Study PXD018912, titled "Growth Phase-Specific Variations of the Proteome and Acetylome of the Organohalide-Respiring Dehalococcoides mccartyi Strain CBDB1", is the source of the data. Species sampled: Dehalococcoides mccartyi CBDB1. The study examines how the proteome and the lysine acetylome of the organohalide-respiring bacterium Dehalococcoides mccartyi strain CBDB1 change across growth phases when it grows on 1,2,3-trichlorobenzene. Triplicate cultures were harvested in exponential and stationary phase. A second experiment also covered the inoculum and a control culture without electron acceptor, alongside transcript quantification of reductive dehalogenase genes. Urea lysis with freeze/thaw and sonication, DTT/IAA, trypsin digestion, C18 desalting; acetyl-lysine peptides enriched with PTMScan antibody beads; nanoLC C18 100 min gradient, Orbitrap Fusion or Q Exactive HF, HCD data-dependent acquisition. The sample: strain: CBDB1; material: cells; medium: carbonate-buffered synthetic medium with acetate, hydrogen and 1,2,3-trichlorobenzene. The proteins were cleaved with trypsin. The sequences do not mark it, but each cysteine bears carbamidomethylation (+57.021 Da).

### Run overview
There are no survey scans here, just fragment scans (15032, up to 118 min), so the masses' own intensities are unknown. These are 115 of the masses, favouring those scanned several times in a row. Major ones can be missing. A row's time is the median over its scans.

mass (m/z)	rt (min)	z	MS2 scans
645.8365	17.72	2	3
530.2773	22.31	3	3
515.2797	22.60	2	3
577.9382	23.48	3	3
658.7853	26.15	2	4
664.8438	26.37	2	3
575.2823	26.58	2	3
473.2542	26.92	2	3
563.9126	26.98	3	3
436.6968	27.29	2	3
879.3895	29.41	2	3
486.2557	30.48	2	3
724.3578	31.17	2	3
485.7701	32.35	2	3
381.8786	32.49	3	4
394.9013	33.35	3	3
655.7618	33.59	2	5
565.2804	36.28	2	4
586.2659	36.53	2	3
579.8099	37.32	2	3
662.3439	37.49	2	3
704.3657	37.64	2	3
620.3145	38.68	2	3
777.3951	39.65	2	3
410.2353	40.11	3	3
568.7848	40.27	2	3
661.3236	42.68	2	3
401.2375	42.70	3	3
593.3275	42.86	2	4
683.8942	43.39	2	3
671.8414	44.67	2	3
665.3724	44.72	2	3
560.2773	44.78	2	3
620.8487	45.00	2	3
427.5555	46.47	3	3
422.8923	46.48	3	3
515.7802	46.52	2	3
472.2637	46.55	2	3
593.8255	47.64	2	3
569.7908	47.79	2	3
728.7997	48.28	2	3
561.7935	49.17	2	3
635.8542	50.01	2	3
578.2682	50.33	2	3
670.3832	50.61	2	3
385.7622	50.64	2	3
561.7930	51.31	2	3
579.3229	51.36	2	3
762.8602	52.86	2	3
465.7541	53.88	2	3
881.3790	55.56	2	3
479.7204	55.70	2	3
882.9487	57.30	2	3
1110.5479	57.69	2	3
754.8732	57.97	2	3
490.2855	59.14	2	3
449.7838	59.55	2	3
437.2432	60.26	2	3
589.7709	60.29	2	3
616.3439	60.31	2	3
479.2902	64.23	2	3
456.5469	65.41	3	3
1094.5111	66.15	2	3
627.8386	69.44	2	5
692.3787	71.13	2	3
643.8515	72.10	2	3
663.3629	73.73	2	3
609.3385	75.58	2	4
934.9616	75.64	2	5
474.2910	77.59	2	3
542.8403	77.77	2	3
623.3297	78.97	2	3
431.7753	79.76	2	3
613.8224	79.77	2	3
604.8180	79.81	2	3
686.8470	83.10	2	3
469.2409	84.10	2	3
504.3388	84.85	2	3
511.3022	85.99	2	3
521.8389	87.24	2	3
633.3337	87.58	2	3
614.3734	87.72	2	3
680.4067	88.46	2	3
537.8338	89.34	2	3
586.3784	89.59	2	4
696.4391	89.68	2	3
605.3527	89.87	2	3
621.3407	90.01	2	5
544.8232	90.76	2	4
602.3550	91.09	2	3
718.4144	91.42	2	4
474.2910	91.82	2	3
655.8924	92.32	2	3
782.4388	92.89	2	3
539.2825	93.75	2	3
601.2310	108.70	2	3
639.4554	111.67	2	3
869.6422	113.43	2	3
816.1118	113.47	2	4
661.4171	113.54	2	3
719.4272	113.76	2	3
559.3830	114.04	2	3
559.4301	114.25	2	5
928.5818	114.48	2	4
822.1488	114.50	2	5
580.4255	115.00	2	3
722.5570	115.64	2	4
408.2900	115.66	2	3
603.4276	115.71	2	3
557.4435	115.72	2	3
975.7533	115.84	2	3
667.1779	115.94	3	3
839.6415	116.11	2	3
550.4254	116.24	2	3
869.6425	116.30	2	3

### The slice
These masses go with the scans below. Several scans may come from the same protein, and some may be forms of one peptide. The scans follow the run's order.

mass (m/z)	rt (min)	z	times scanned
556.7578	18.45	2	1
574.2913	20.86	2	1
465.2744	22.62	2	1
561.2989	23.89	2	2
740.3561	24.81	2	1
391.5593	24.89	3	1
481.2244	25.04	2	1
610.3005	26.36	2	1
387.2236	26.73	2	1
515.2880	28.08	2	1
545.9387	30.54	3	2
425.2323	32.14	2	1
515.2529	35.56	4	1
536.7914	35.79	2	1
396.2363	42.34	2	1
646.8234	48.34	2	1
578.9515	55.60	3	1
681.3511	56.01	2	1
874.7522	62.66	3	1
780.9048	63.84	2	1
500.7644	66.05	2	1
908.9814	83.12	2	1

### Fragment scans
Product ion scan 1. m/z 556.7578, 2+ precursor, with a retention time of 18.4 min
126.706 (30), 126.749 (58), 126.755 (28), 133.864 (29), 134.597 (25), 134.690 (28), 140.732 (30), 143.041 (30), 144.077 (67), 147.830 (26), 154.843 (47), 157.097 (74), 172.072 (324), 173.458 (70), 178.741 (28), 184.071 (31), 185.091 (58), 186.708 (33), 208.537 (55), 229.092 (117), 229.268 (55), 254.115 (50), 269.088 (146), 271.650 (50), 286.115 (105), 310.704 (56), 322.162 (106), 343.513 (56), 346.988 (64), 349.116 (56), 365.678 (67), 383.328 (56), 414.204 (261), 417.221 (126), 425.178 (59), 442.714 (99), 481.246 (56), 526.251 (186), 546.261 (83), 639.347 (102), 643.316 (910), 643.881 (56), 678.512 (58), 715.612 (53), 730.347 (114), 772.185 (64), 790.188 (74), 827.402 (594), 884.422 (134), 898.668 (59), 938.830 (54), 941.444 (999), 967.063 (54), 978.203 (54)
Explained peaks:
  417.221 y4
  546.261 y5 +E
  643.316 y6 +P
  322.162 y6²⁺
  730.347 y7 +S
  365.678 y7²⁺
  827.402 y8 +P
  414.204 y8²⁺
  884.422 y9 +G
  442.714 y9²⁺
  941.444 y10 +G
  172.072 b1 +[+43.0058]-Q
  229.092 b2 +G
  286.115 b3 +G
  269.088 b3-NH3
  144.077 a1
  157.097 internal PS-CO
  185.091 internal PS
Call: [+43.0058]-QGGPSPEGNAR (confidence 85%)
From: Probable transcriptional regulatory protein cbdbA400 (cbdbA400, Q3ZZK4) (or a close relative)

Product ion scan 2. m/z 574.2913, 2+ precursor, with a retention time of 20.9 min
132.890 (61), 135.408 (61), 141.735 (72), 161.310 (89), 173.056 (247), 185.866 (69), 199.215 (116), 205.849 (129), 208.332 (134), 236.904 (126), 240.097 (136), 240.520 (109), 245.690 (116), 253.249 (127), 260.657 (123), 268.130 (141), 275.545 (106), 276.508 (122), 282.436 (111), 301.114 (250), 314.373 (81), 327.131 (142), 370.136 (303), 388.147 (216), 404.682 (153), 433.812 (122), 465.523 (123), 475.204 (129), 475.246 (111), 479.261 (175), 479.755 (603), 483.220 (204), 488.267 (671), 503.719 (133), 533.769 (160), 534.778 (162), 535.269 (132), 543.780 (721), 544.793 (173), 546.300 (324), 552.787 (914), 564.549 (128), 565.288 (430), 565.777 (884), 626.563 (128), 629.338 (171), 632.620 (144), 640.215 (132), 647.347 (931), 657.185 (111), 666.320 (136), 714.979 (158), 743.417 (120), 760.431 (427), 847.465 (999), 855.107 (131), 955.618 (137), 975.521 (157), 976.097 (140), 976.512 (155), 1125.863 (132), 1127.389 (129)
Explained peaks:
  546.300 y4
  647.347 y5 +T
  760.431 y6 +L
  847.465 y7 +S
  975.521 y8 +Q
  488.267 y8²⁺
  173.056 b1 +[+43.0058]-E
  301.114 b2 +Q
  388.147 b3 +S
  629.338 y5-H2O
  479.261 y8-H2O²⁺
  479.755 y8-NH3²⁺
  370.136 b3-H2O
  483.220 b4-H2O
  565.288 prec-H2O²⁺
  565.777 prec-NH3²⁺
Call: [+43.0058]-EQSLTNREK (confidence 90%)
From: Ribonuclease Y (rny, Q3ZW82)

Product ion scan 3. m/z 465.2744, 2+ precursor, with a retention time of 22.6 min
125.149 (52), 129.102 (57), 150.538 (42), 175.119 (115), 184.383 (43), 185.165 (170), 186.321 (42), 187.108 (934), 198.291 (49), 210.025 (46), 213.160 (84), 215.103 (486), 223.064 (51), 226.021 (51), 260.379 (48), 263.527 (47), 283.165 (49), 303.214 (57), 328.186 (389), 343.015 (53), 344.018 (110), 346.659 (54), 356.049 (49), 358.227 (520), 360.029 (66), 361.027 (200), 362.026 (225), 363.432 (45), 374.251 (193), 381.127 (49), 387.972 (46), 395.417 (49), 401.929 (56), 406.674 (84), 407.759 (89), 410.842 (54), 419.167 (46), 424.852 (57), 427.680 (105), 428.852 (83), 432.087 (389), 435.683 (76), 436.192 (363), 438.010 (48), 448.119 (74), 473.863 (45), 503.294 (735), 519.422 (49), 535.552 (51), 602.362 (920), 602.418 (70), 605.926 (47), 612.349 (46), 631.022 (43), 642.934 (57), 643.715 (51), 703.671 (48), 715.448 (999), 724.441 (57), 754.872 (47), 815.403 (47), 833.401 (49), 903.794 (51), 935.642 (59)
Explained peaks:
  175.119 y1 +R
  303.214 y2 +K
  374.251 y3 +A
  503.294 y4 +E
  602.362 y5 +V
  715.448 y6 +L
  358.227 y6²⁺
  407.759 y7²⁺ +V
  215.103 b2 +DV
  328.186 b3 +L
  187.108 a2
  185.165 internal VL-CO
  213.160 internal VL
Call: DVLVEAKR (confidence 99%)
From: Ribonuclease Y (rny, Q3ZW82)

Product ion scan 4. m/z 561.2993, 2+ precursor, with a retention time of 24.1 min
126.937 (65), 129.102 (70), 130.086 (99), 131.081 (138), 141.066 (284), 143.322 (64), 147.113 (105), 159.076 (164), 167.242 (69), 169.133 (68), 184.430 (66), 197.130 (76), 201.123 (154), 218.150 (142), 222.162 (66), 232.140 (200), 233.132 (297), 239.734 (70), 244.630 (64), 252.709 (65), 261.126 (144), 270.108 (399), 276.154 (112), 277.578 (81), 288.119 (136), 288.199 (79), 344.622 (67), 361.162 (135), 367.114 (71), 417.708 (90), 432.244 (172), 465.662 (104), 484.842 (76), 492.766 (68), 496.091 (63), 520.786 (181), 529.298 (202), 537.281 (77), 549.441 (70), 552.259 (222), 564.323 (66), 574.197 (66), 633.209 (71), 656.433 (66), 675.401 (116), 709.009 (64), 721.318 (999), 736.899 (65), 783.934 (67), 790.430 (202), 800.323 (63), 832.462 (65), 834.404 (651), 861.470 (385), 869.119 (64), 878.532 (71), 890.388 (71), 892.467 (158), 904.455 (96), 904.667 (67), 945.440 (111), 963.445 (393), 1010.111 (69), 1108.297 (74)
Explained peaks:
  147.113 y1 +K
  218.150 y2 +A
  675.401 y6
  790.430 y7 +D
  861.470 y8 +A
  261.126 b2 +M[+15.9949]L
  129.102 y1-H2O
  130.086 y1-NH3
  201.123 y2-NH3
  197.130 b2-CH4SO
  233.132 a2
  529.298 prec-CH4SO²⁺
Call: M[+15.9949]LADSKLEAK (confidence 70%)
From: Ribonuclease Y (rny, Q3ZW82), if the peptide is right
Probably co-isolated: GTEICEGVEK (2+, m/z 561.26): b2 159.076, y2 276.154, b3 288.119, y4 432.244, y6 721.318, y7 834.404, y8 963.445

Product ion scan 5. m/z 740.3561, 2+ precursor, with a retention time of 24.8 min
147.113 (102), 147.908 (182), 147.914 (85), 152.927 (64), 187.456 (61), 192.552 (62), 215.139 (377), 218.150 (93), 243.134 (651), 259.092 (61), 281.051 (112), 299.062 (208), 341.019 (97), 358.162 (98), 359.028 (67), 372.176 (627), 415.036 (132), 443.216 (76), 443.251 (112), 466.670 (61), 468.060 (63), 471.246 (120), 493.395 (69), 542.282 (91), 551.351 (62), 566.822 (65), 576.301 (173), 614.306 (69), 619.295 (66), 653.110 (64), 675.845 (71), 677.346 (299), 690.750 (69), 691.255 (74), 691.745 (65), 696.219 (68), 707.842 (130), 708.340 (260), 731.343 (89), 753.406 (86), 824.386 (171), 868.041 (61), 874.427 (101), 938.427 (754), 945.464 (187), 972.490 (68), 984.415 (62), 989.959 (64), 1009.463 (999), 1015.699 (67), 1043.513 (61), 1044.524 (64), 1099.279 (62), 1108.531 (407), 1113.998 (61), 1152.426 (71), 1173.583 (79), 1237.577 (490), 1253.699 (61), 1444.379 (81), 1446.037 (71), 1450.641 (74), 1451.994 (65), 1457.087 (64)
Explained peaks:
  147.113 y1 +K
  218.150 y2 +A
  576.301 y5 +TEQ
  677.346 y6 +T
  824.386 y7 +M[+15.9949]
  938.427 y8 +N
  1009.463 y9 +A
  1108.531 y10 +V
  1237.577 y11 +E
  619.295 y11²⁺
  243.134 b2 +LE
  372.176 b3 +E
  471.246 b4 +V
  542.282 b5 +A
  874.427 y8-CH4SO
  945.464 y9-CH4SO
  1173.583 y11-CH4SO
  215.139 a2
  443.251 a4
  731.343 prec-H2O²⁺
  259.092 internal EE
  358.162 internal EEV
Call: LEEVANM[+15.9949]TTEQAK (confidence 99%)
From: Ribonuclease Y (rny, Q3ZW82)

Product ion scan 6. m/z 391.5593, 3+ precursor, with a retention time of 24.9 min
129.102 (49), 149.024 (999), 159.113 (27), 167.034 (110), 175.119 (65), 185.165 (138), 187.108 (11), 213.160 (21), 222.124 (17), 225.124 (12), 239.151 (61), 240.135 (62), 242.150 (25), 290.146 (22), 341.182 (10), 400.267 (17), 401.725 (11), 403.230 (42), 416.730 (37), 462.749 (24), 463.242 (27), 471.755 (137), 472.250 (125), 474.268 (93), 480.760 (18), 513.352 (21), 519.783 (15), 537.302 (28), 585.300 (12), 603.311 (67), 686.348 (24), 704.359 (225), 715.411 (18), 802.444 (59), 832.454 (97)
Explained peaks:
  175.119 y1 +R
  290.146 y2 +D
  403.230 y3 +L
  474.268 y4 +A
  603.311 y5 +E
  704.359 y6 +T
  832.454 y7 +K
  416.730 y7²⁺
  480.760 y8²⁺ +Q
  537.302 y9²⁺ +I
  213.160 b2 +VI
  585.300 y5-H2O
  686.348 y6-H2O
  471.755 y8-H2O²⁺
  472.250 y8-NH3²⁺
  185.165 a2
  242.150 internal IQ
Call: VIQKTEALDR (confidence 99%)
From: Ribonuclease Y (rny, Q3ZW82)

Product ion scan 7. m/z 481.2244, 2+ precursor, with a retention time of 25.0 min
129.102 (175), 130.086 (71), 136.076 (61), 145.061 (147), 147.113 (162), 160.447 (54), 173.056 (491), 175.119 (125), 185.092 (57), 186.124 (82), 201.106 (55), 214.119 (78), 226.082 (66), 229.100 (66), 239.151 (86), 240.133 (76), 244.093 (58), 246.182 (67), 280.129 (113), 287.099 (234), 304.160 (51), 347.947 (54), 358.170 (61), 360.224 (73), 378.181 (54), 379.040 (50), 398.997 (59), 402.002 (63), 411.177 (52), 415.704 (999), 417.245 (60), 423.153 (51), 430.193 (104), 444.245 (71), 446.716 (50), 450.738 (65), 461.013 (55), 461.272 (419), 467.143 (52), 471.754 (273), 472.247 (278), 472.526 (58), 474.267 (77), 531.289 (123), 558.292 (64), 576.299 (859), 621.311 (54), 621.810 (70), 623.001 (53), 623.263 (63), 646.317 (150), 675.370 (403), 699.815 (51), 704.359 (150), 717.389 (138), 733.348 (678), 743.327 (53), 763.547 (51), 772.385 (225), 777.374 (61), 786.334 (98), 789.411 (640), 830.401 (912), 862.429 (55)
Explained peaks:
  175.119 y1 +R
  304.160 y2 +E
  417.245 y3 +I
  531.289 y4 +N
  646.317 y5 +D
  733.348 y6 +S
  830.401 y7 +P
  415.704 y7²⁺
  229.100 b2 +MP
  358.170 y6-H2O²⁺
  201.106 a2
  430.193 internal SDNI
Call: MPSDNIER (confidence 99%)
From: Probable transcriptional regulatory protein cbdbA400 (cbdbA400, Q3ZZK4) (or a close relative)

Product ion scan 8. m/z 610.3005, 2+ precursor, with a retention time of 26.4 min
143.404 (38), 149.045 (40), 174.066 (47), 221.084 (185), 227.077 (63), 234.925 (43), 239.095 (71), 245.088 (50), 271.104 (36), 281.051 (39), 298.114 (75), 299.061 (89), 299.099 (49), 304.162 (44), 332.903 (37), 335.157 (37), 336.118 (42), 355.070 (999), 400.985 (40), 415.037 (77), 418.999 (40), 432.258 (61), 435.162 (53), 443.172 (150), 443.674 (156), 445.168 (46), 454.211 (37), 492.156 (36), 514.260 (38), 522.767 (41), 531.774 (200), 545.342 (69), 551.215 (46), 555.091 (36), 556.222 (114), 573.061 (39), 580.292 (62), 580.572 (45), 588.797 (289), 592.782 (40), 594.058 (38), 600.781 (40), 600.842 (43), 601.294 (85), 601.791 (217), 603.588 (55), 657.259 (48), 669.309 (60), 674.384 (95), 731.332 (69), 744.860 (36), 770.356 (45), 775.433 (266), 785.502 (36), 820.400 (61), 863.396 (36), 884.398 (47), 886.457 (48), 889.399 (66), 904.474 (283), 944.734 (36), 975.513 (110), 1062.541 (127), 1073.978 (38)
Explained peaks:
  304.162 y2 +ER
  432.258 y3 +K
  545.342 y4 +L
  674.384 y5 +E
  775.433 y6 +T
  904.474 y7 +E
  975.513 y8 +A
  1062.541 y9 +S
  531.774 y9²⁺
  245.088 b2 +[+43.0058]-NS
  445.168 b4 +AE
  886.457 y7-H2O
  522.767 y9-H2O²⁺
  227.077 b2-H2O
  298.114 b3-H2O
  299.099 b3-NH3
  601.294 prec-H2O²⁺
  601.791 prec-NH3²⁺
Call: [+43.0058]-NSAETELKER (confidence 90%)
From: Ribonuclease Y (rny, Q3ZW82)

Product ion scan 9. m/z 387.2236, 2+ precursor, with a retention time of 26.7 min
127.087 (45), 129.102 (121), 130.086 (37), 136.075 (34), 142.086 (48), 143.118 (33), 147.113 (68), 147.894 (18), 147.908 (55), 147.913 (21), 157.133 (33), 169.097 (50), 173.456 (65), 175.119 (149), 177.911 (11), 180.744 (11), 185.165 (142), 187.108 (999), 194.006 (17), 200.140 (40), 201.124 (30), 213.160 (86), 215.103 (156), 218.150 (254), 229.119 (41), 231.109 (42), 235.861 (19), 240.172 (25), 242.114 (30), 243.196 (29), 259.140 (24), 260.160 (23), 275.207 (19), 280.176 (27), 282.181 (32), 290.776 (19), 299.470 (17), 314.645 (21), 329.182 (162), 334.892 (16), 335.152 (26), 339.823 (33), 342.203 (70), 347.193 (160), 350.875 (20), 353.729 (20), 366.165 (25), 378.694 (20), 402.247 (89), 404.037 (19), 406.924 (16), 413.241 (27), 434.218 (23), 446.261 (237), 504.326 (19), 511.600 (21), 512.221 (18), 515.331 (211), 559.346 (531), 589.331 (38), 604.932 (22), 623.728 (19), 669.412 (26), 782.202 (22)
Against scan 3, the neutral mass is about 156.10 Da lighter. Recurring here: scan 3's b2. Shifted by that mass: scan 3's y2 to 147.113 (y1 here), y3 to 218.150 (y2 here), y4 to 347.193 (y3 here), y5 to 446.261 (y4 here), y6 to 559.346 (y5 here).
Explained peaks:
  147.113 y1 +K
  218.150 y2 +A
  347.193 y3 +E
  446.261 y4 +V
  559.346 y5 +L
  280.176 y5²⁺
  215.103 b2 +DV
  129.102 y1-H2O
  130.086 y1-NH3
  200.140 y2-H2O
  201.124 y2-NH3
  329.182 y3-H2O
  187.108 a2
  185.165 internal VL-CO
  213.160 internal VL
  229.119 internal VE
  342.203 internal LVE
  413.241 internal LVEA
Call: DVLVEAK (confidence 90%)
From: Ribonuclease Y (rny, Q3ZW82)

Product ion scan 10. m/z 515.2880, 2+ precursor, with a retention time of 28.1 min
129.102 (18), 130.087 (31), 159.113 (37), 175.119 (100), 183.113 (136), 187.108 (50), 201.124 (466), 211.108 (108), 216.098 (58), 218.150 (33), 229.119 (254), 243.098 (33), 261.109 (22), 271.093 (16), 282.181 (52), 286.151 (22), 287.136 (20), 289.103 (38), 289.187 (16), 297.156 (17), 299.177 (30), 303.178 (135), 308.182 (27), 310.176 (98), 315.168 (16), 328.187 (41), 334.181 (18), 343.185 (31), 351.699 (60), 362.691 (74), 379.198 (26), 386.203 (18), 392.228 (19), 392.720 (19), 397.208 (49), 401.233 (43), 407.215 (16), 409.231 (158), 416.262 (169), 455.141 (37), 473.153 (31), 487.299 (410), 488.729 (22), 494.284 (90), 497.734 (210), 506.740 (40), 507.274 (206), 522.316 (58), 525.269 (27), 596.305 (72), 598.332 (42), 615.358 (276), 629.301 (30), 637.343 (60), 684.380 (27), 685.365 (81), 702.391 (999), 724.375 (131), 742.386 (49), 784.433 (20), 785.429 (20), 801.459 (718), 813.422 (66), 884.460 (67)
Explained peaks:
  175.119 y1 +R
  303.178 y2 +Q
  416.262 y3 +I
  487.299 y4 +A
  615.358 y5 +Q
  308.182 y5²⁺
  702.391 y6 +S
  351.699 y6²⁺
  801.459 y7 +V
  401.233 y7²⁺
  229.119 b2 +EV
  328.187 b3 +V
  286.151 y2-NH3
  598.332 y5-NH3
  684.380 y6-H2O
  685.365 y6-NH3
  343.185 y6-NH3²⁺
  784.433 y7-NH3
  392.228 y7-H2O²⁺
  392.720 y7-NH3²⁺
  211.108 b2-H2O
  310.176 b3-H2O
  397.208 b4-H2O
  525.269 b5-H2O
  596.305 b6-H2O
  201.124 a2
  159.113 internal VS-CO
  187.108 internal VS
  216.098 internal SQ
  287.136 internal SQA
  297.156 internal VSQ-H2O
  315.168 internal VSQ
  386.203 internal VSQA
  785.429 y7-NH3+i
Call: EVVSQAIQR (confidence 99%)
From: Ribonuclease Y (rny, Q3ZW82)

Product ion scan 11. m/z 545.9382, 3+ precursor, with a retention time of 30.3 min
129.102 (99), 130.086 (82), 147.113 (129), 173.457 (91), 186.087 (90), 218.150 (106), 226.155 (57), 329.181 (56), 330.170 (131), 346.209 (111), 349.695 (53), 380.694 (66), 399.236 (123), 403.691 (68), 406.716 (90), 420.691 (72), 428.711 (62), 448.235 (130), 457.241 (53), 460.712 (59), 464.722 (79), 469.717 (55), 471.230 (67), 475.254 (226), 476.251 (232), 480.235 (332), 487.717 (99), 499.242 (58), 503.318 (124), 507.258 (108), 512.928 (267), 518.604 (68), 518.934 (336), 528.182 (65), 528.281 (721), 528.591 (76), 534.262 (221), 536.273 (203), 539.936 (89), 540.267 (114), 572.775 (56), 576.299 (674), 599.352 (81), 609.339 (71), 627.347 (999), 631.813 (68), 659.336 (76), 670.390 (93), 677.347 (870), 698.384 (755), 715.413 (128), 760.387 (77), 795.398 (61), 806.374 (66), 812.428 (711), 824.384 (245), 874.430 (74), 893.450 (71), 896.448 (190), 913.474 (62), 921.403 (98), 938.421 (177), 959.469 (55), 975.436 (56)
Compared with scan 5, this peptide measures about 156.10 Da heavier. The peaks in common include that scan's y1, y2, y5, y6, y7 and y8. Moved by the same mass: scan 5's b2 to 399.236 (b3 here), b3 to 528.281 (b4 here), b4 to 627.347 (b5 here), b5 to 698.384 (b6 here).
Explained peaks:
  147.113 y1 +K
  218.150 y2 +A
  346.209 y3 +Q
  475.254 y4 +E
  576.299 y5 +T
  677.347 y6 +T
  824.384 y7 +M[+15.9949]
  938.421 y8 +N
  469.717 y8²⁺
  399.236 b3 +RLE
  528.281 b4 +E
  627.347 b5 +V
  698.384 b6 +A
  349.695 b6²⁺
  812.428 b7 +N
  406.716 b7²⁺
  959.469 b8 +M[+15.9949]
  480.235 b8²⁺
  129.102 y1-H2O
  130.086 y1-NH3
  329.181 y3-NH3
  457.241 y4-H2O
  659.336 y6-H2O
  330.170 y6-H2O²⁺
  760.387 y7-CH4SO
  806.374 y7-H2O
  403.691 y7-H2O²⁺
  874.430 y8-CH4SO
  921.403 y8-NH3
  460.712 y8-H2O²⁺
  609.339 b5-H2O
  795.398 b7-NH3
  471.230 b8-H2O²⁺
  572.775 b10-NH3²⁺
  599.352 a5
  670.390 a6
  539.936 prec-H2O³⁺
  540.267 prec-NH3³⁺
  186.087 internal AN
Call: RLEEVANM[+15.9949]TTEQAK (confidence 99%)
From: Ribonuclease Y (rny, Q3ZW82)

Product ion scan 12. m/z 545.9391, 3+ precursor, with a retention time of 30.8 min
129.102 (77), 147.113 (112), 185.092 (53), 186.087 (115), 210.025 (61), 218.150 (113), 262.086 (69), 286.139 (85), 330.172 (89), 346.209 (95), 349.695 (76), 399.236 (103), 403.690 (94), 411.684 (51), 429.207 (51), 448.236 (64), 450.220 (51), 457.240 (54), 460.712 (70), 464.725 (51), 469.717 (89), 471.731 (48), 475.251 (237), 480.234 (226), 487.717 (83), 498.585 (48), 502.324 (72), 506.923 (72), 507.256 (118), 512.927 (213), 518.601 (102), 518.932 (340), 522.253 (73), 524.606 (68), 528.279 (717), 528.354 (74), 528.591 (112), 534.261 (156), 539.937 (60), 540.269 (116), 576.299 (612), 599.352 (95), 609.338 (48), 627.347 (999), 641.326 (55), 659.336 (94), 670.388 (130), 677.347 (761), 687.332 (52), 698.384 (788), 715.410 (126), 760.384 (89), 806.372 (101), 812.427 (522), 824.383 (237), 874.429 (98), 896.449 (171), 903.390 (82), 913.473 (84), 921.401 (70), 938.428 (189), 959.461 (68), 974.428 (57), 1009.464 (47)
The same precursor as scan 11. The peaks in common include that scan's y2, y3, y4, y5, y6, y7, y8 and y8²⁺.
Explained peaks:
  147.113 y1 +K
  218.150 y2 +A
  346.209 y3 +Q
  475.251 y4 +E
  576.299 y5 +T
  677.347 y6 +T
  824.383 y7 +M[+15.9949]
  938.428 y8 +N
  469.717 y8²⁺
  1009.464 y9 +A
  399.236 b3 +RLE
  528.279 b4 +E
  627.347 b5 +V
  698.384 b6 +A
  349.695 b6²⁺
  812.427 b7 +N
  959.461 b8 +M[+15.9949]
  480.234 b8²⁺
  129.102 y1-H2O
  457.240 y4-H2O
  659.336 y6-H2O
  330.172 y6-H2O²⁺
  760.384 y7-CH4SO
  806.372 y7-H2O
  403.690 y7-H2O²⁺
  874.429 y8-CH4SO
  921.401 y8-NH3
  460.712 y8-H2O²⁺
  609.338 b5-H2O
  599.352 a5
  670.388 a6
  524.606 prec-CH4SO³⁺
  539.937 prec-H2O³⁺
  540.269 prec-NH3³⁺
  186.087 internal AN
  262.086 internal NM[+15.9949]
Call: RLEEVANM[+15.9949]TTEQAK (confidence 99%)
From: Ribonuclease Y (rny, Q3ZW82)

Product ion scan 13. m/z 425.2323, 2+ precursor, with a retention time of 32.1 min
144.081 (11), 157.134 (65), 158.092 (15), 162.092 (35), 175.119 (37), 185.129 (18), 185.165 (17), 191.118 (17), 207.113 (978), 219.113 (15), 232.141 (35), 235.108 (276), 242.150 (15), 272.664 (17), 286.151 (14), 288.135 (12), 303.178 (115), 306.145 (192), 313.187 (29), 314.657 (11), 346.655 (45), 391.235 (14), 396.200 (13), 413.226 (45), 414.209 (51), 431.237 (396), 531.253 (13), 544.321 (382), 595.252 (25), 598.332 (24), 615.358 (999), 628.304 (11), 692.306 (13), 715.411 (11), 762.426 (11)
Explained peaks:
  175.119 y1 +R
  232.141 y2 +G
  303.178 y3 +A
  431.237 y4 +Q
  544.321 y5 +I
  272.664 y5²⁺
  615.358 y6 +A
  762.426 y7 +F
  235.108 b2 +SF
  306.145 b3 +A
  158.092 y1-NH3
  286.151 y3-NH3
  413.226 y4-H2O
  414.209 y4-NH3
  598.332 y6-NH3
  288.135 b3-H2O
  207.113 a2
  157.134 internal AI-CO
  185.129 internal AI
  191.118 internal FA-CO
  219.113 internal FA
  242.150 internal IQ
  313.187 internal AIQ
Call: SFAIQAGR (confidence 99%)
From: Ribonuclease Y (rny, Q3ZW82)

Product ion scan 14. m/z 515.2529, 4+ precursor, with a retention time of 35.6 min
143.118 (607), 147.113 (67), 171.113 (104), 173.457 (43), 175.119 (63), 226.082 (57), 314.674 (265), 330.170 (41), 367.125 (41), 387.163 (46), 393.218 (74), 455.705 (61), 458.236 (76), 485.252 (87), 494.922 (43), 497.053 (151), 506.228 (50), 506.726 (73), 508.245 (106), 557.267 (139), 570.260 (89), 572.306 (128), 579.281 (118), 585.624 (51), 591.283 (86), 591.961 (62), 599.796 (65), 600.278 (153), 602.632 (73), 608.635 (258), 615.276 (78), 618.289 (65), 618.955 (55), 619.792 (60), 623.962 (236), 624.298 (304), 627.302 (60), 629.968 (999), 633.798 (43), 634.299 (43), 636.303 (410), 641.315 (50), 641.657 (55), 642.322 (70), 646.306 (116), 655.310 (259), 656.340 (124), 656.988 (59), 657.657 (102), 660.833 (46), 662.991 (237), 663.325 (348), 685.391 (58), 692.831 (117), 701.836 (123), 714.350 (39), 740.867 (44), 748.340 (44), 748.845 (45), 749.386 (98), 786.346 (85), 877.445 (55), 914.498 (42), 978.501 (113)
Explained peaks:
  147.113 y1 +K
  393.218 y3 +M[+15.9949]V
  508.245 y4 +D
  579.281 y5 +A
  636.303 y6 +G
  749.386 y7 +I
  877.445 y8 +Q
  978.501 y9 +T
  701.836 y13²⁺
  629.968 y17³⁺
  662.991 y18³⁺ +V
  171.113 b2 +AV
  557.267 b5 +DRD
  656.340 b6 +V
  591.283 b11²⁺
  655.310 b12²⁺ +Q
  572.306 y6-CH4SO
  618.289 y6-H2O
  685.391 y7-CH4SO
  914.498 y9-CH4SO
  599.796 y11-H2O²⁺
  692.831 y13-H2O²⁺
  646.306 b12-H2O²⁺
  143.118 a2
  387.163 internal DRD
  663.325 y18³⁺+i
Call: AVDRDVEGTHTQIGADM[+15.9949]VK (confidence 99%)
From: Ribonuclease Y (rny, Q3ZW82)

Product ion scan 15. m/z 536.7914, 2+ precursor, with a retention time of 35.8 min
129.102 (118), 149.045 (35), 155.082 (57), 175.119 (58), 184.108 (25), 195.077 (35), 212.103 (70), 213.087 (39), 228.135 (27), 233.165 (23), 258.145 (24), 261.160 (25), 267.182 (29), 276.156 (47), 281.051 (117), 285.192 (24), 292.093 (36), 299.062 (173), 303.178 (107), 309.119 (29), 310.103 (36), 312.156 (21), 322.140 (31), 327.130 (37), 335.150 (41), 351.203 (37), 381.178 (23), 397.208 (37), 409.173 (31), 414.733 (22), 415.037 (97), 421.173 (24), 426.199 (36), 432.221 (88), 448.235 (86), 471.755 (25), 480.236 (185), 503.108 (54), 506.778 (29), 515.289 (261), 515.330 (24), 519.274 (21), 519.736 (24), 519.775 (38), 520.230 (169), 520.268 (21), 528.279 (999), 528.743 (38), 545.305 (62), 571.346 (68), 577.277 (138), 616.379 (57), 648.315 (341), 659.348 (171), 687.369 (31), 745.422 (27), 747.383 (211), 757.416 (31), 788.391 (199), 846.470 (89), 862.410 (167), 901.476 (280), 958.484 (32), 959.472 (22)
Explained peaks:
  175.119 y1 +R
  303.178 y2 +Q
  432.221 y3 +E
  545.305 y4 +L
  659.348 y5 +N
  788.391 y6 +E
  901.476 y7 +L
  285.192 b2 +[+43.0058]-KL
  528.279 b4 +EN
  267.182 b2-H2O
  397.208 b3-NH3
Call: [+43.0058]-KLENLEQR (confidence 80%); K[+43.0058]LENLEQR (confidence 10%)
The fragments leave the site open.
From: Ribonuclease Y (rny, Q3ZW82)

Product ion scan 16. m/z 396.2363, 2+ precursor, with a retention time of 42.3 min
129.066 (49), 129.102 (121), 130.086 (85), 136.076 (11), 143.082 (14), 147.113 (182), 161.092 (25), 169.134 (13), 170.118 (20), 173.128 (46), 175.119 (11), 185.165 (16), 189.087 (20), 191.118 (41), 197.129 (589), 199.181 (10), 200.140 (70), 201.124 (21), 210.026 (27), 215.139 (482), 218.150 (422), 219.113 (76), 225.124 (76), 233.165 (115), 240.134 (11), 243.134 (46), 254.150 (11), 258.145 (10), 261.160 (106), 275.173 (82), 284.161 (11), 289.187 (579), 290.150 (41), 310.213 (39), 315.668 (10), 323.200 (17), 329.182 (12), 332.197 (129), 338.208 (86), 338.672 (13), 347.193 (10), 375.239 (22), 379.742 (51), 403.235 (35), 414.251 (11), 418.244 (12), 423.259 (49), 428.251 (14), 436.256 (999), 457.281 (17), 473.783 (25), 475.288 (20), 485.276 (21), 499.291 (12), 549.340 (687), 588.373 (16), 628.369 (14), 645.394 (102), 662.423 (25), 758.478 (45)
Explained peaks:
  147.113 y1 +K
  218.150 y2 +A
  289.187 y3 +A
  436.256 y4 +F
  549.340 y5 +I
  275.173 y5²⁺
  662.423 y6 +I
  243.134 b2 +EI
  129.102 y1-H2O
  130.086 y1-NH3
  200.140 y2-H2O
  201.124 y2-NH3
  418.244 y4-H2O
  645.394 y6-NH3
  323.200 y6-NH3²⁺
  225.124 b2-H2O
  338.208 b3-H2O
  485.276 b4-H2O
  215.139 a2
  143.082 internal AA
  191.118 internal FA-CO
  219.113 internal FA
  233.165 internal IF-CO
  261.160 internal IF
  290.150 internal FAA
  332.197 internal IFA
  403.235 internal IFAA
Call: EIIFAAK (confidence 99%)
From: Probable transcriptional regulatory protein cbdbA400 (cbdbA400, Q3ZZK4) (or a close relative)
Probably co-isolated: ELTSLGLKEAK (3+, m/z 396.90): y3 347.193, y4 475.288, y5 588.373, y7 758.478

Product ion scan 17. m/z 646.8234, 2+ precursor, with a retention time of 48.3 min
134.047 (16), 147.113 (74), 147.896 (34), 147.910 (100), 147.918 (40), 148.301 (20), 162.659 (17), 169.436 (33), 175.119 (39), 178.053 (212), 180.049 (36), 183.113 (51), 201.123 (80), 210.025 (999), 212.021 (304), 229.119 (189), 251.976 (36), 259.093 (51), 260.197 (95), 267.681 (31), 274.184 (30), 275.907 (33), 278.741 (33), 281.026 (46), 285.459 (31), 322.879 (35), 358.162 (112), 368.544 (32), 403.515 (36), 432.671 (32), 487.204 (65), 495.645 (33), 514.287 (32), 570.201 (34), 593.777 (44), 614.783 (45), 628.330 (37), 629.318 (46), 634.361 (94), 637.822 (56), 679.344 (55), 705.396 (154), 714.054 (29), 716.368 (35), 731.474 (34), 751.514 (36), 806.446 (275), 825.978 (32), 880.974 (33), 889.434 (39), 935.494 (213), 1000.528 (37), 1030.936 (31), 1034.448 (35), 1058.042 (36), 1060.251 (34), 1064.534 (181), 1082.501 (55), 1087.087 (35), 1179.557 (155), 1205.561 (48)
Explained peaks:
  147.113 y1 +K
  260.197 y2 +L
  634.361 y5 +M[+15.9949]QV
  705.396 y6 +A
  806.446 y7 +T
  935.494 y8 +E
  1064.534 y9 +E
  1179.557 y10 +D
  229.119 b2 +LD
  358.162 b3 +E
  487.204 b4 +E
  1000.528 y9-CH4SO
  201.123 a2
  637.822 prec-H2O²⁺
Call: LDEETAM[+15.9949]QVLK (confidence 99%)
From: Probable transcriptional regulatory protein cbdbA400 (cbdbA400, Q3ZZK4)

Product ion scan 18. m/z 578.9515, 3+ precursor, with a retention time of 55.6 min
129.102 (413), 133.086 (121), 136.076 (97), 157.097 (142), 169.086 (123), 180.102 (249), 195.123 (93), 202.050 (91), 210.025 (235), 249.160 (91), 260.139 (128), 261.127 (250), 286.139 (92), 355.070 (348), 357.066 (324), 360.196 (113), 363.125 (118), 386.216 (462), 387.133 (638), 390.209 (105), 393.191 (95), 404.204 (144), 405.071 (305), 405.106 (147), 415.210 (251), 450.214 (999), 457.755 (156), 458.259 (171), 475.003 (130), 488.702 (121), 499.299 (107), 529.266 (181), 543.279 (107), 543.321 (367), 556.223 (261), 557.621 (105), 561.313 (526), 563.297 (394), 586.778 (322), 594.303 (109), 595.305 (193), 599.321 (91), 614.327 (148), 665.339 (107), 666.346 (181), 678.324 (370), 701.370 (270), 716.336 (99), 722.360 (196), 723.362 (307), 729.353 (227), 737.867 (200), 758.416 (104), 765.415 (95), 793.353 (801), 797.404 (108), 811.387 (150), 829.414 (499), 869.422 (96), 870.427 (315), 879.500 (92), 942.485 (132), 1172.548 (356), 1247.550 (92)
Explained peaks:
  393.191 y3 +AM[+15.9949]R
  450.214 y4 +G
  563.297 y5 +L
  678.324 y6 +D
  793.353 y7 +D
  1247.550 y11
  737.867 y13²⁺ +VK
  811.387 y14²⁺ +M[+15.9949]
  261.127 b2 +IM[+15.9949]
  360.196 b3 +V
  829.414 b7
  415.210 b7²⁺
  529.266 b9²⁺ +ID
  1172.548 b10 +D
  586.778 b10²⁺
  386.216 y4-CH4SO
  499.299 y5-CH4SO
  614.327 y6-CH4SO
  729.353 y13-NH3²⁺
  765.415 b7-CH4SO
  557.621 prec-CH4SO³⁺
Call: IM[+15.9949]VKPDEIDDLGAM[+15.9949]R (confidence 99%)
From: Ribonuclease Y (rny, Q3ZW82)
Probably co-isolated: GVEFGAGFGASR (2+, m/z 577.78): b2 157.097, b3 286.139, y4 390.209, y6 594.303, y7 665.339, y8 722.360, y9 869.422

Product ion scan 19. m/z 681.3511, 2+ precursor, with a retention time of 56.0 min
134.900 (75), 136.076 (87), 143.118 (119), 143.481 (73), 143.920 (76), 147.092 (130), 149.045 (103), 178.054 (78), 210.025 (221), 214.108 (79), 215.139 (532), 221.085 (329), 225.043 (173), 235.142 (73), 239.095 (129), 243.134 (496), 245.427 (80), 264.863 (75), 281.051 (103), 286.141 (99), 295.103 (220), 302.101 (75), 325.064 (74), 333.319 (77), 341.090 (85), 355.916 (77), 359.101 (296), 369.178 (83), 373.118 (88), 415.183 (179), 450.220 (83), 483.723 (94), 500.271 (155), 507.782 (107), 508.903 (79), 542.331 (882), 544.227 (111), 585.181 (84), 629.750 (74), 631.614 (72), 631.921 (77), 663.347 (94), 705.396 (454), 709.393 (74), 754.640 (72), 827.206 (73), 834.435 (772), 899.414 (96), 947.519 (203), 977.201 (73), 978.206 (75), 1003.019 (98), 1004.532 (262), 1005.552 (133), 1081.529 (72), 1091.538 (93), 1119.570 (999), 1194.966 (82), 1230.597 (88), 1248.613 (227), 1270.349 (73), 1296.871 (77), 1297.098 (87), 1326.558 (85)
Explained peaks:
  542.331 y5
  705.396 y6 +Y
  834.435 y7 +E
  947.519 y8 +L
  1004.532 y9 +G
  1119.570 y10 +D
  1248.613 y11 +E
  243.134 b2 +IE
  415.183 b4 +DG
  1230.597 y11-H2O
  899.414 b8-H2O
  215.139 a2
  286.141 internal DGL
  302.101 internal EDG
  136.076 immonium Y
Call: IEDGLEYPGQIK (confidence 99%)
From: Ribonuclease Y (rny, Q3ZW82)

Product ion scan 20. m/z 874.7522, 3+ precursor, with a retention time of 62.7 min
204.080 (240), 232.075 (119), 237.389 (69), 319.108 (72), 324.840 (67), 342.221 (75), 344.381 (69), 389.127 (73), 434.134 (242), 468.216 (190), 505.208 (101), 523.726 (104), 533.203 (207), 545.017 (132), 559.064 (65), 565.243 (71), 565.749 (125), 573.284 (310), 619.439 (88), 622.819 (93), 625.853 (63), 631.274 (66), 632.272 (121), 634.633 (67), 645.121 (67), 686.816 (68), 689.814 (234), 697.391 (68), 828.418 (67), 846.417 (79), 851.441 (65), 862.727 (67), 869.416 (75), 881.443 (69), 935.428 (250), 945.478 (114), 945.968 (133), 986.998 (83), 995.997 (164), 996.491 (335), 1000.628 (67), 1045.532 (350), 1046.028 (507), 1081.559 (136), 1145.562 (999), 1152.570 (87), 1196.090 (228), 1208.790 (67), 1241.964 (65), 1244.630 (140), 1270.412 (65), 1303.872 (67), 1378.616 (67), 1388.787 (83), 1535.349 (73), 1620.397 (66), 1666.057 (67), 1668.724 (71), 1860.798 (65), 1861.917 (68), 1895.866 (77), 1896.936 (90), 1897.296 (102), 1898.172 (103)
Explained peaks:
  935.428 y8
  468.216 y8²⁺
  1145.562 y10 +PL
  573.284 y10²⁺
  1244.630 y11 +V
  622.819 y11²⁺
  995.997 y18²⁺
  1045.532 y19²⁺ +V
  1152.570 y21²⁺ +DV
  1196.090 y22²⁺ +S
  232.075 b2 +CA
  319.108 b3 +S
  434.134 b4 +D
  533.203 b5 +V
  632.272 b6 +V
  1378.616 b13
  1081.559 y10-CH4SO
  204.080 a2
  505.208 a5
  996.491 y18²⁺+i
  1046.028 y19²⁺+i
Call: CASDVVTETTTNVVPLPSDEM[+15.9949]KGR (confidence 90%)
From: Ribonuclease Y (rny, Q3ZW82)

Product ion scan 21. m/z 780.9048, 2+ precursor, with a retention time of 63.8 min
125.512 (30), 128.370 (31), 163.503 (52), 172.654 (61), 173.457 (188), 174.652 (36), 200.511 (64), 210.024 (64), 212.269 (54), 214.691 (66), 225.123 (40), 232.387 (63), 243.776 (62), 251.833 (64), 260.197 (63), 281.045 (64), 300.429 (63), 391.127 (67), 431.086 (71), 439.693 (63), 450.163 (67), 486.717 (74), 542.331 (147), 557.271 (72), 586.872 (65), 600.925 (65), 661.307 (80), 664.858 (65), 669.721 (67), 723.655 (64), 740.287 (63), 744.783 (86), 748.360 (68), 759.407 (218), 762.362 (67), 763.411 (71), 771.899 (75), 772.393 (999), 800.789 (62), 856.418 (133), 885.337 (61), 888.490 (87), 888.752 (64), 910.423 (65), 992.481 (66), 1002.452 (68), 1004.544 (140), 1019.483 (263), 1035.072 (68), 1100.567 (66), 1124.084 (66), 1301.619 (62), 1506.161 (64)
Explained peaks:
  260.197 y2 +IK
  542.331 y5 +PGQ
  1004.544 y9
  557.271 b4
  856.418 b7 +GLE
  1019.483 b8 +Y
  1301.619 b11 +PGQ
  1002.452 b8-NH3
  771.899 prec-H2O²⁺
  772.393 prec-NH3²⁺
Call: [+43.0058]-RIEDGLEYPGQIK (confidence 35%)
From: Ribonuclease Y (rny, Q3ZW82), if the peptide is right

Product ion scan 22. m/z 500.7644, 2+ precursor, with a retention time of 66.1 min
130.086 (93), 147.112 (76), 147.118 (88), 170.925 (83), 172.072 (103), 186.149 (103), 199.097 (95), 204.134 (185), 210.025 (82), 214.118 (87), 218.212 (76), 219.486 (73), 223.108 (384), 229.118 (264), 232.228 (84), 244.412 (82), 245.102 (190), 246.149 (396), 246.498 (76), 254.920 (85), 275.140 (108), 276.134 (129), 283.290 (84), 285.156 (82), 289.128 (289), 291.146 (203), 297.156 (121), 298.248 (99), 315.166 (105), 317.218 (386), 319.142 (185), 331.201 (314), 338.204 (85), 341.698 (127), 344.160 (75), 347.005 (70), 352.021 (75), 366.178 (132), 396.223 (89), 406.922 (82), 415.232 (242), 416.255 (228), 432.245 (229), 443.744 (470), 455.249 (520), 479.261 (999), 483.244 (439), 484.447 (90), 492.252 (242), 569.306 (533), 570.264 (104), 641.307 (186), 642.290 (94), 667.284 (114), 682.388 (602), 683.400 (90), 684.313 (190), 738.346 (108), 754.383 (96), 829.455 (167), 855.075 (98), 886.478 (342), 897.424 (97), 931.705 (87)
Explained peaks:
  147.112 y1 +K
  204.134 y2 +G
  317.218 y3 +I
  432.245 y4 +D
  569.306 y5 +H
  285.156 y5²⁺
  682.388 y6 +L
  341.698 y6²⁺
  829.455 y7 +F
  415.232 y7²⁺
  886.478 y8 +G
  443.744 y8²⁺
  172.072 b2 +[+43.0058]-AG
  319.142 b3 +F
  684.313 b6 +LHD
  130.086 y1-NH3
  291.146 a3
  492.252 prec-NH3²⁺
  366.178 internal LHD
  479.261 internal LHDI
Call: [+43.0058]-AGFLHDIGK (confidence 90%)
From: Ribonuclease Y (rny, Q3ZW82)

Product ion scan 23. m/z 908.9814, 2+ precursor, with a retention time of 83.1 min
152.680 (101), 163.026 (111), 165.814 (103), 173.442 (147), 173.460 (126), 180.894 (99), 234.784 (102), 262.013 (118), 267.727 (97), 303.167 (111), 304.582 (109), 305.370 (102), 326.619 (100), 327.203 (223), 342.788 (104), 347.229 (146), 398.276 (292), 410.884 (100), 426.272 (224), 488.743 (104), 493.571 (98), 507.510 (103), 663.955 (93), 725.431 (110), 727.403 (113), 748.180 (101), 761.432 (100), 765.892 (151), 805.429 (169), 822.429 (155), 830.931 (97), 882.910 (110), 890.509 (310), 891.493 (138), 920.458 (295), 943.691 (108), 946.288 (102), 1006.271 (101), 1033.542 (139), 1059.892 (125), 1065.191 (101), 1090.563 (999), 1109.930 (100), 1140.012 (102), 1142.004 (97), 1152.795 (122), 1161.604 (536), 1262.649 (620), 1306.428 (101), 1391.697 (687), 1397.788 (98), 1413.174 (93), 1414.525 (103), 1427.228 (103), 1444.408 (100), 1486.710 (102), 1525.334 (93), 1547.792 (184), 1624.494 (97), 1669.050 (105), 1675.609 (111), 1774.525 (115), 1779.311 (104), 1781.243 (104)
Explained peaks:
  347.229 y3 +SLK
  805.429 y7
  920.458 y8 +D
  1033.542 y9 +L
  1090.563 y10 +G
  1161.604 y11 +A
  1262.649 y12 +T
  1391.697 y13 +E
  1547.792 y15 +GV
  830.931 y16²⁺ +I
  327.203 b4
  426.272 b5 +V
  727.403 b8 +ETA
  765.892 y15-NH3²⁺
  822.429 y16-NH3²⁺
  398.276 a5
Call: GVIGVETAGLDTDELSLK (confidence 99%)
From: Probable transcriptional regulatory protein cbdbA400 (cbdbA400, Q3ZZK4)

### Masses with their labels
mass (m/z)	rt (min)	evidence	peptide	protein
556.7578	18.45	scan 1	[+43.0058]-QGGPSPEGNAR	cbdbA400 (or a close relative)
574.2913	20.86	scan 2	[+43.0058]-EQSLTNREK	rny
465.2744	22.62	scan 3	DVLVEAKR	rny
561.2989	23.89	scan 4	M[+15.9949]LADSKLEAK (uncertain)	rny, if the peptide is right
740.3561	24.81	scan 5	LEEVANM[+15.9949]TTEQAK	rny
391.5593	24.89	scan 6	VIQKTEALDR	rny
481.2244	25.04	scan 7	MPSDNIER	cbdbA400 (or a close relative)
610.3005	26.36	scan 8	[+43.0058]-NSAETELKER	rny
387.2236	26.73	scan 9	DVLVEAK	rny
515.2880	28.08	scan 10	EVVSQAIQR	rny
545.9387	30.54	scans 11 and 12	RLEEVANM[+15.9949]TTEQAK	rny
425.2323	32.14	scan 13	SFAIQAGR	rny
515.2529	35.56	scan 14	AVDRDVEGTHTQIGADM[+15.9949]VK	rny
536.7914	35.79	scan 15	[+43.0058]-KLENLEQR (site uncertain)	rny
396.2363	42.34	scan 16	EIIFAAK	cbdbA400 (or a close relative)
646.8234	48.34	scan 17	LDEETAM[+15.9949]QVLK	cbdbA400
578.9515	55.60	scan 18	IM[+15.9949]VKPDEIDDLGAM[+15.9949]R	rny
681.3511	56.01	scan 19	IEDGLEYPGQIK	rny
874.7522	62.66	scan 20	CASDVVTETTTNVVPLPSDEM[+15.9949]KGR	rny
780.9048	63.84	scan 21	[+43.0058]-RIEDGLEYPGQIK (only a guess)	rny, if the peptide is right
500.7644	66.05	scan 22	[+43.0058]-AGFLHDIGK	rny
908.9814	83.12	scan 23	GVIGVETAGLDTDELSLK	cbdbA400

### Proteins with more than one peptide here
- Scans 1, 7, 16, 17 and 23: 5 peptides of Probable transcriptional regulatory protein cbdbA400 (cbdbA400, Q3ZZK4). These scans cover residues 31-48, 61-68, 138-155 and 209-219 of its 251 residues. 3 of the peptides could also come from a close relative.
- Scans 2, 3, 5, 6, 8, 9, 10, 11, 12, 13, 14, 15, 18, 19, 20 and 22: 15 peptides of Ribonuclease Y (rny, Q3ZW82). These scans cover residues 71-78, 85-94, 105-131, 150-163, 199-231, 371-398, 468-475, 479-493 and 502-513 of its 527 residues. Scans 4 and 21 may belong here too.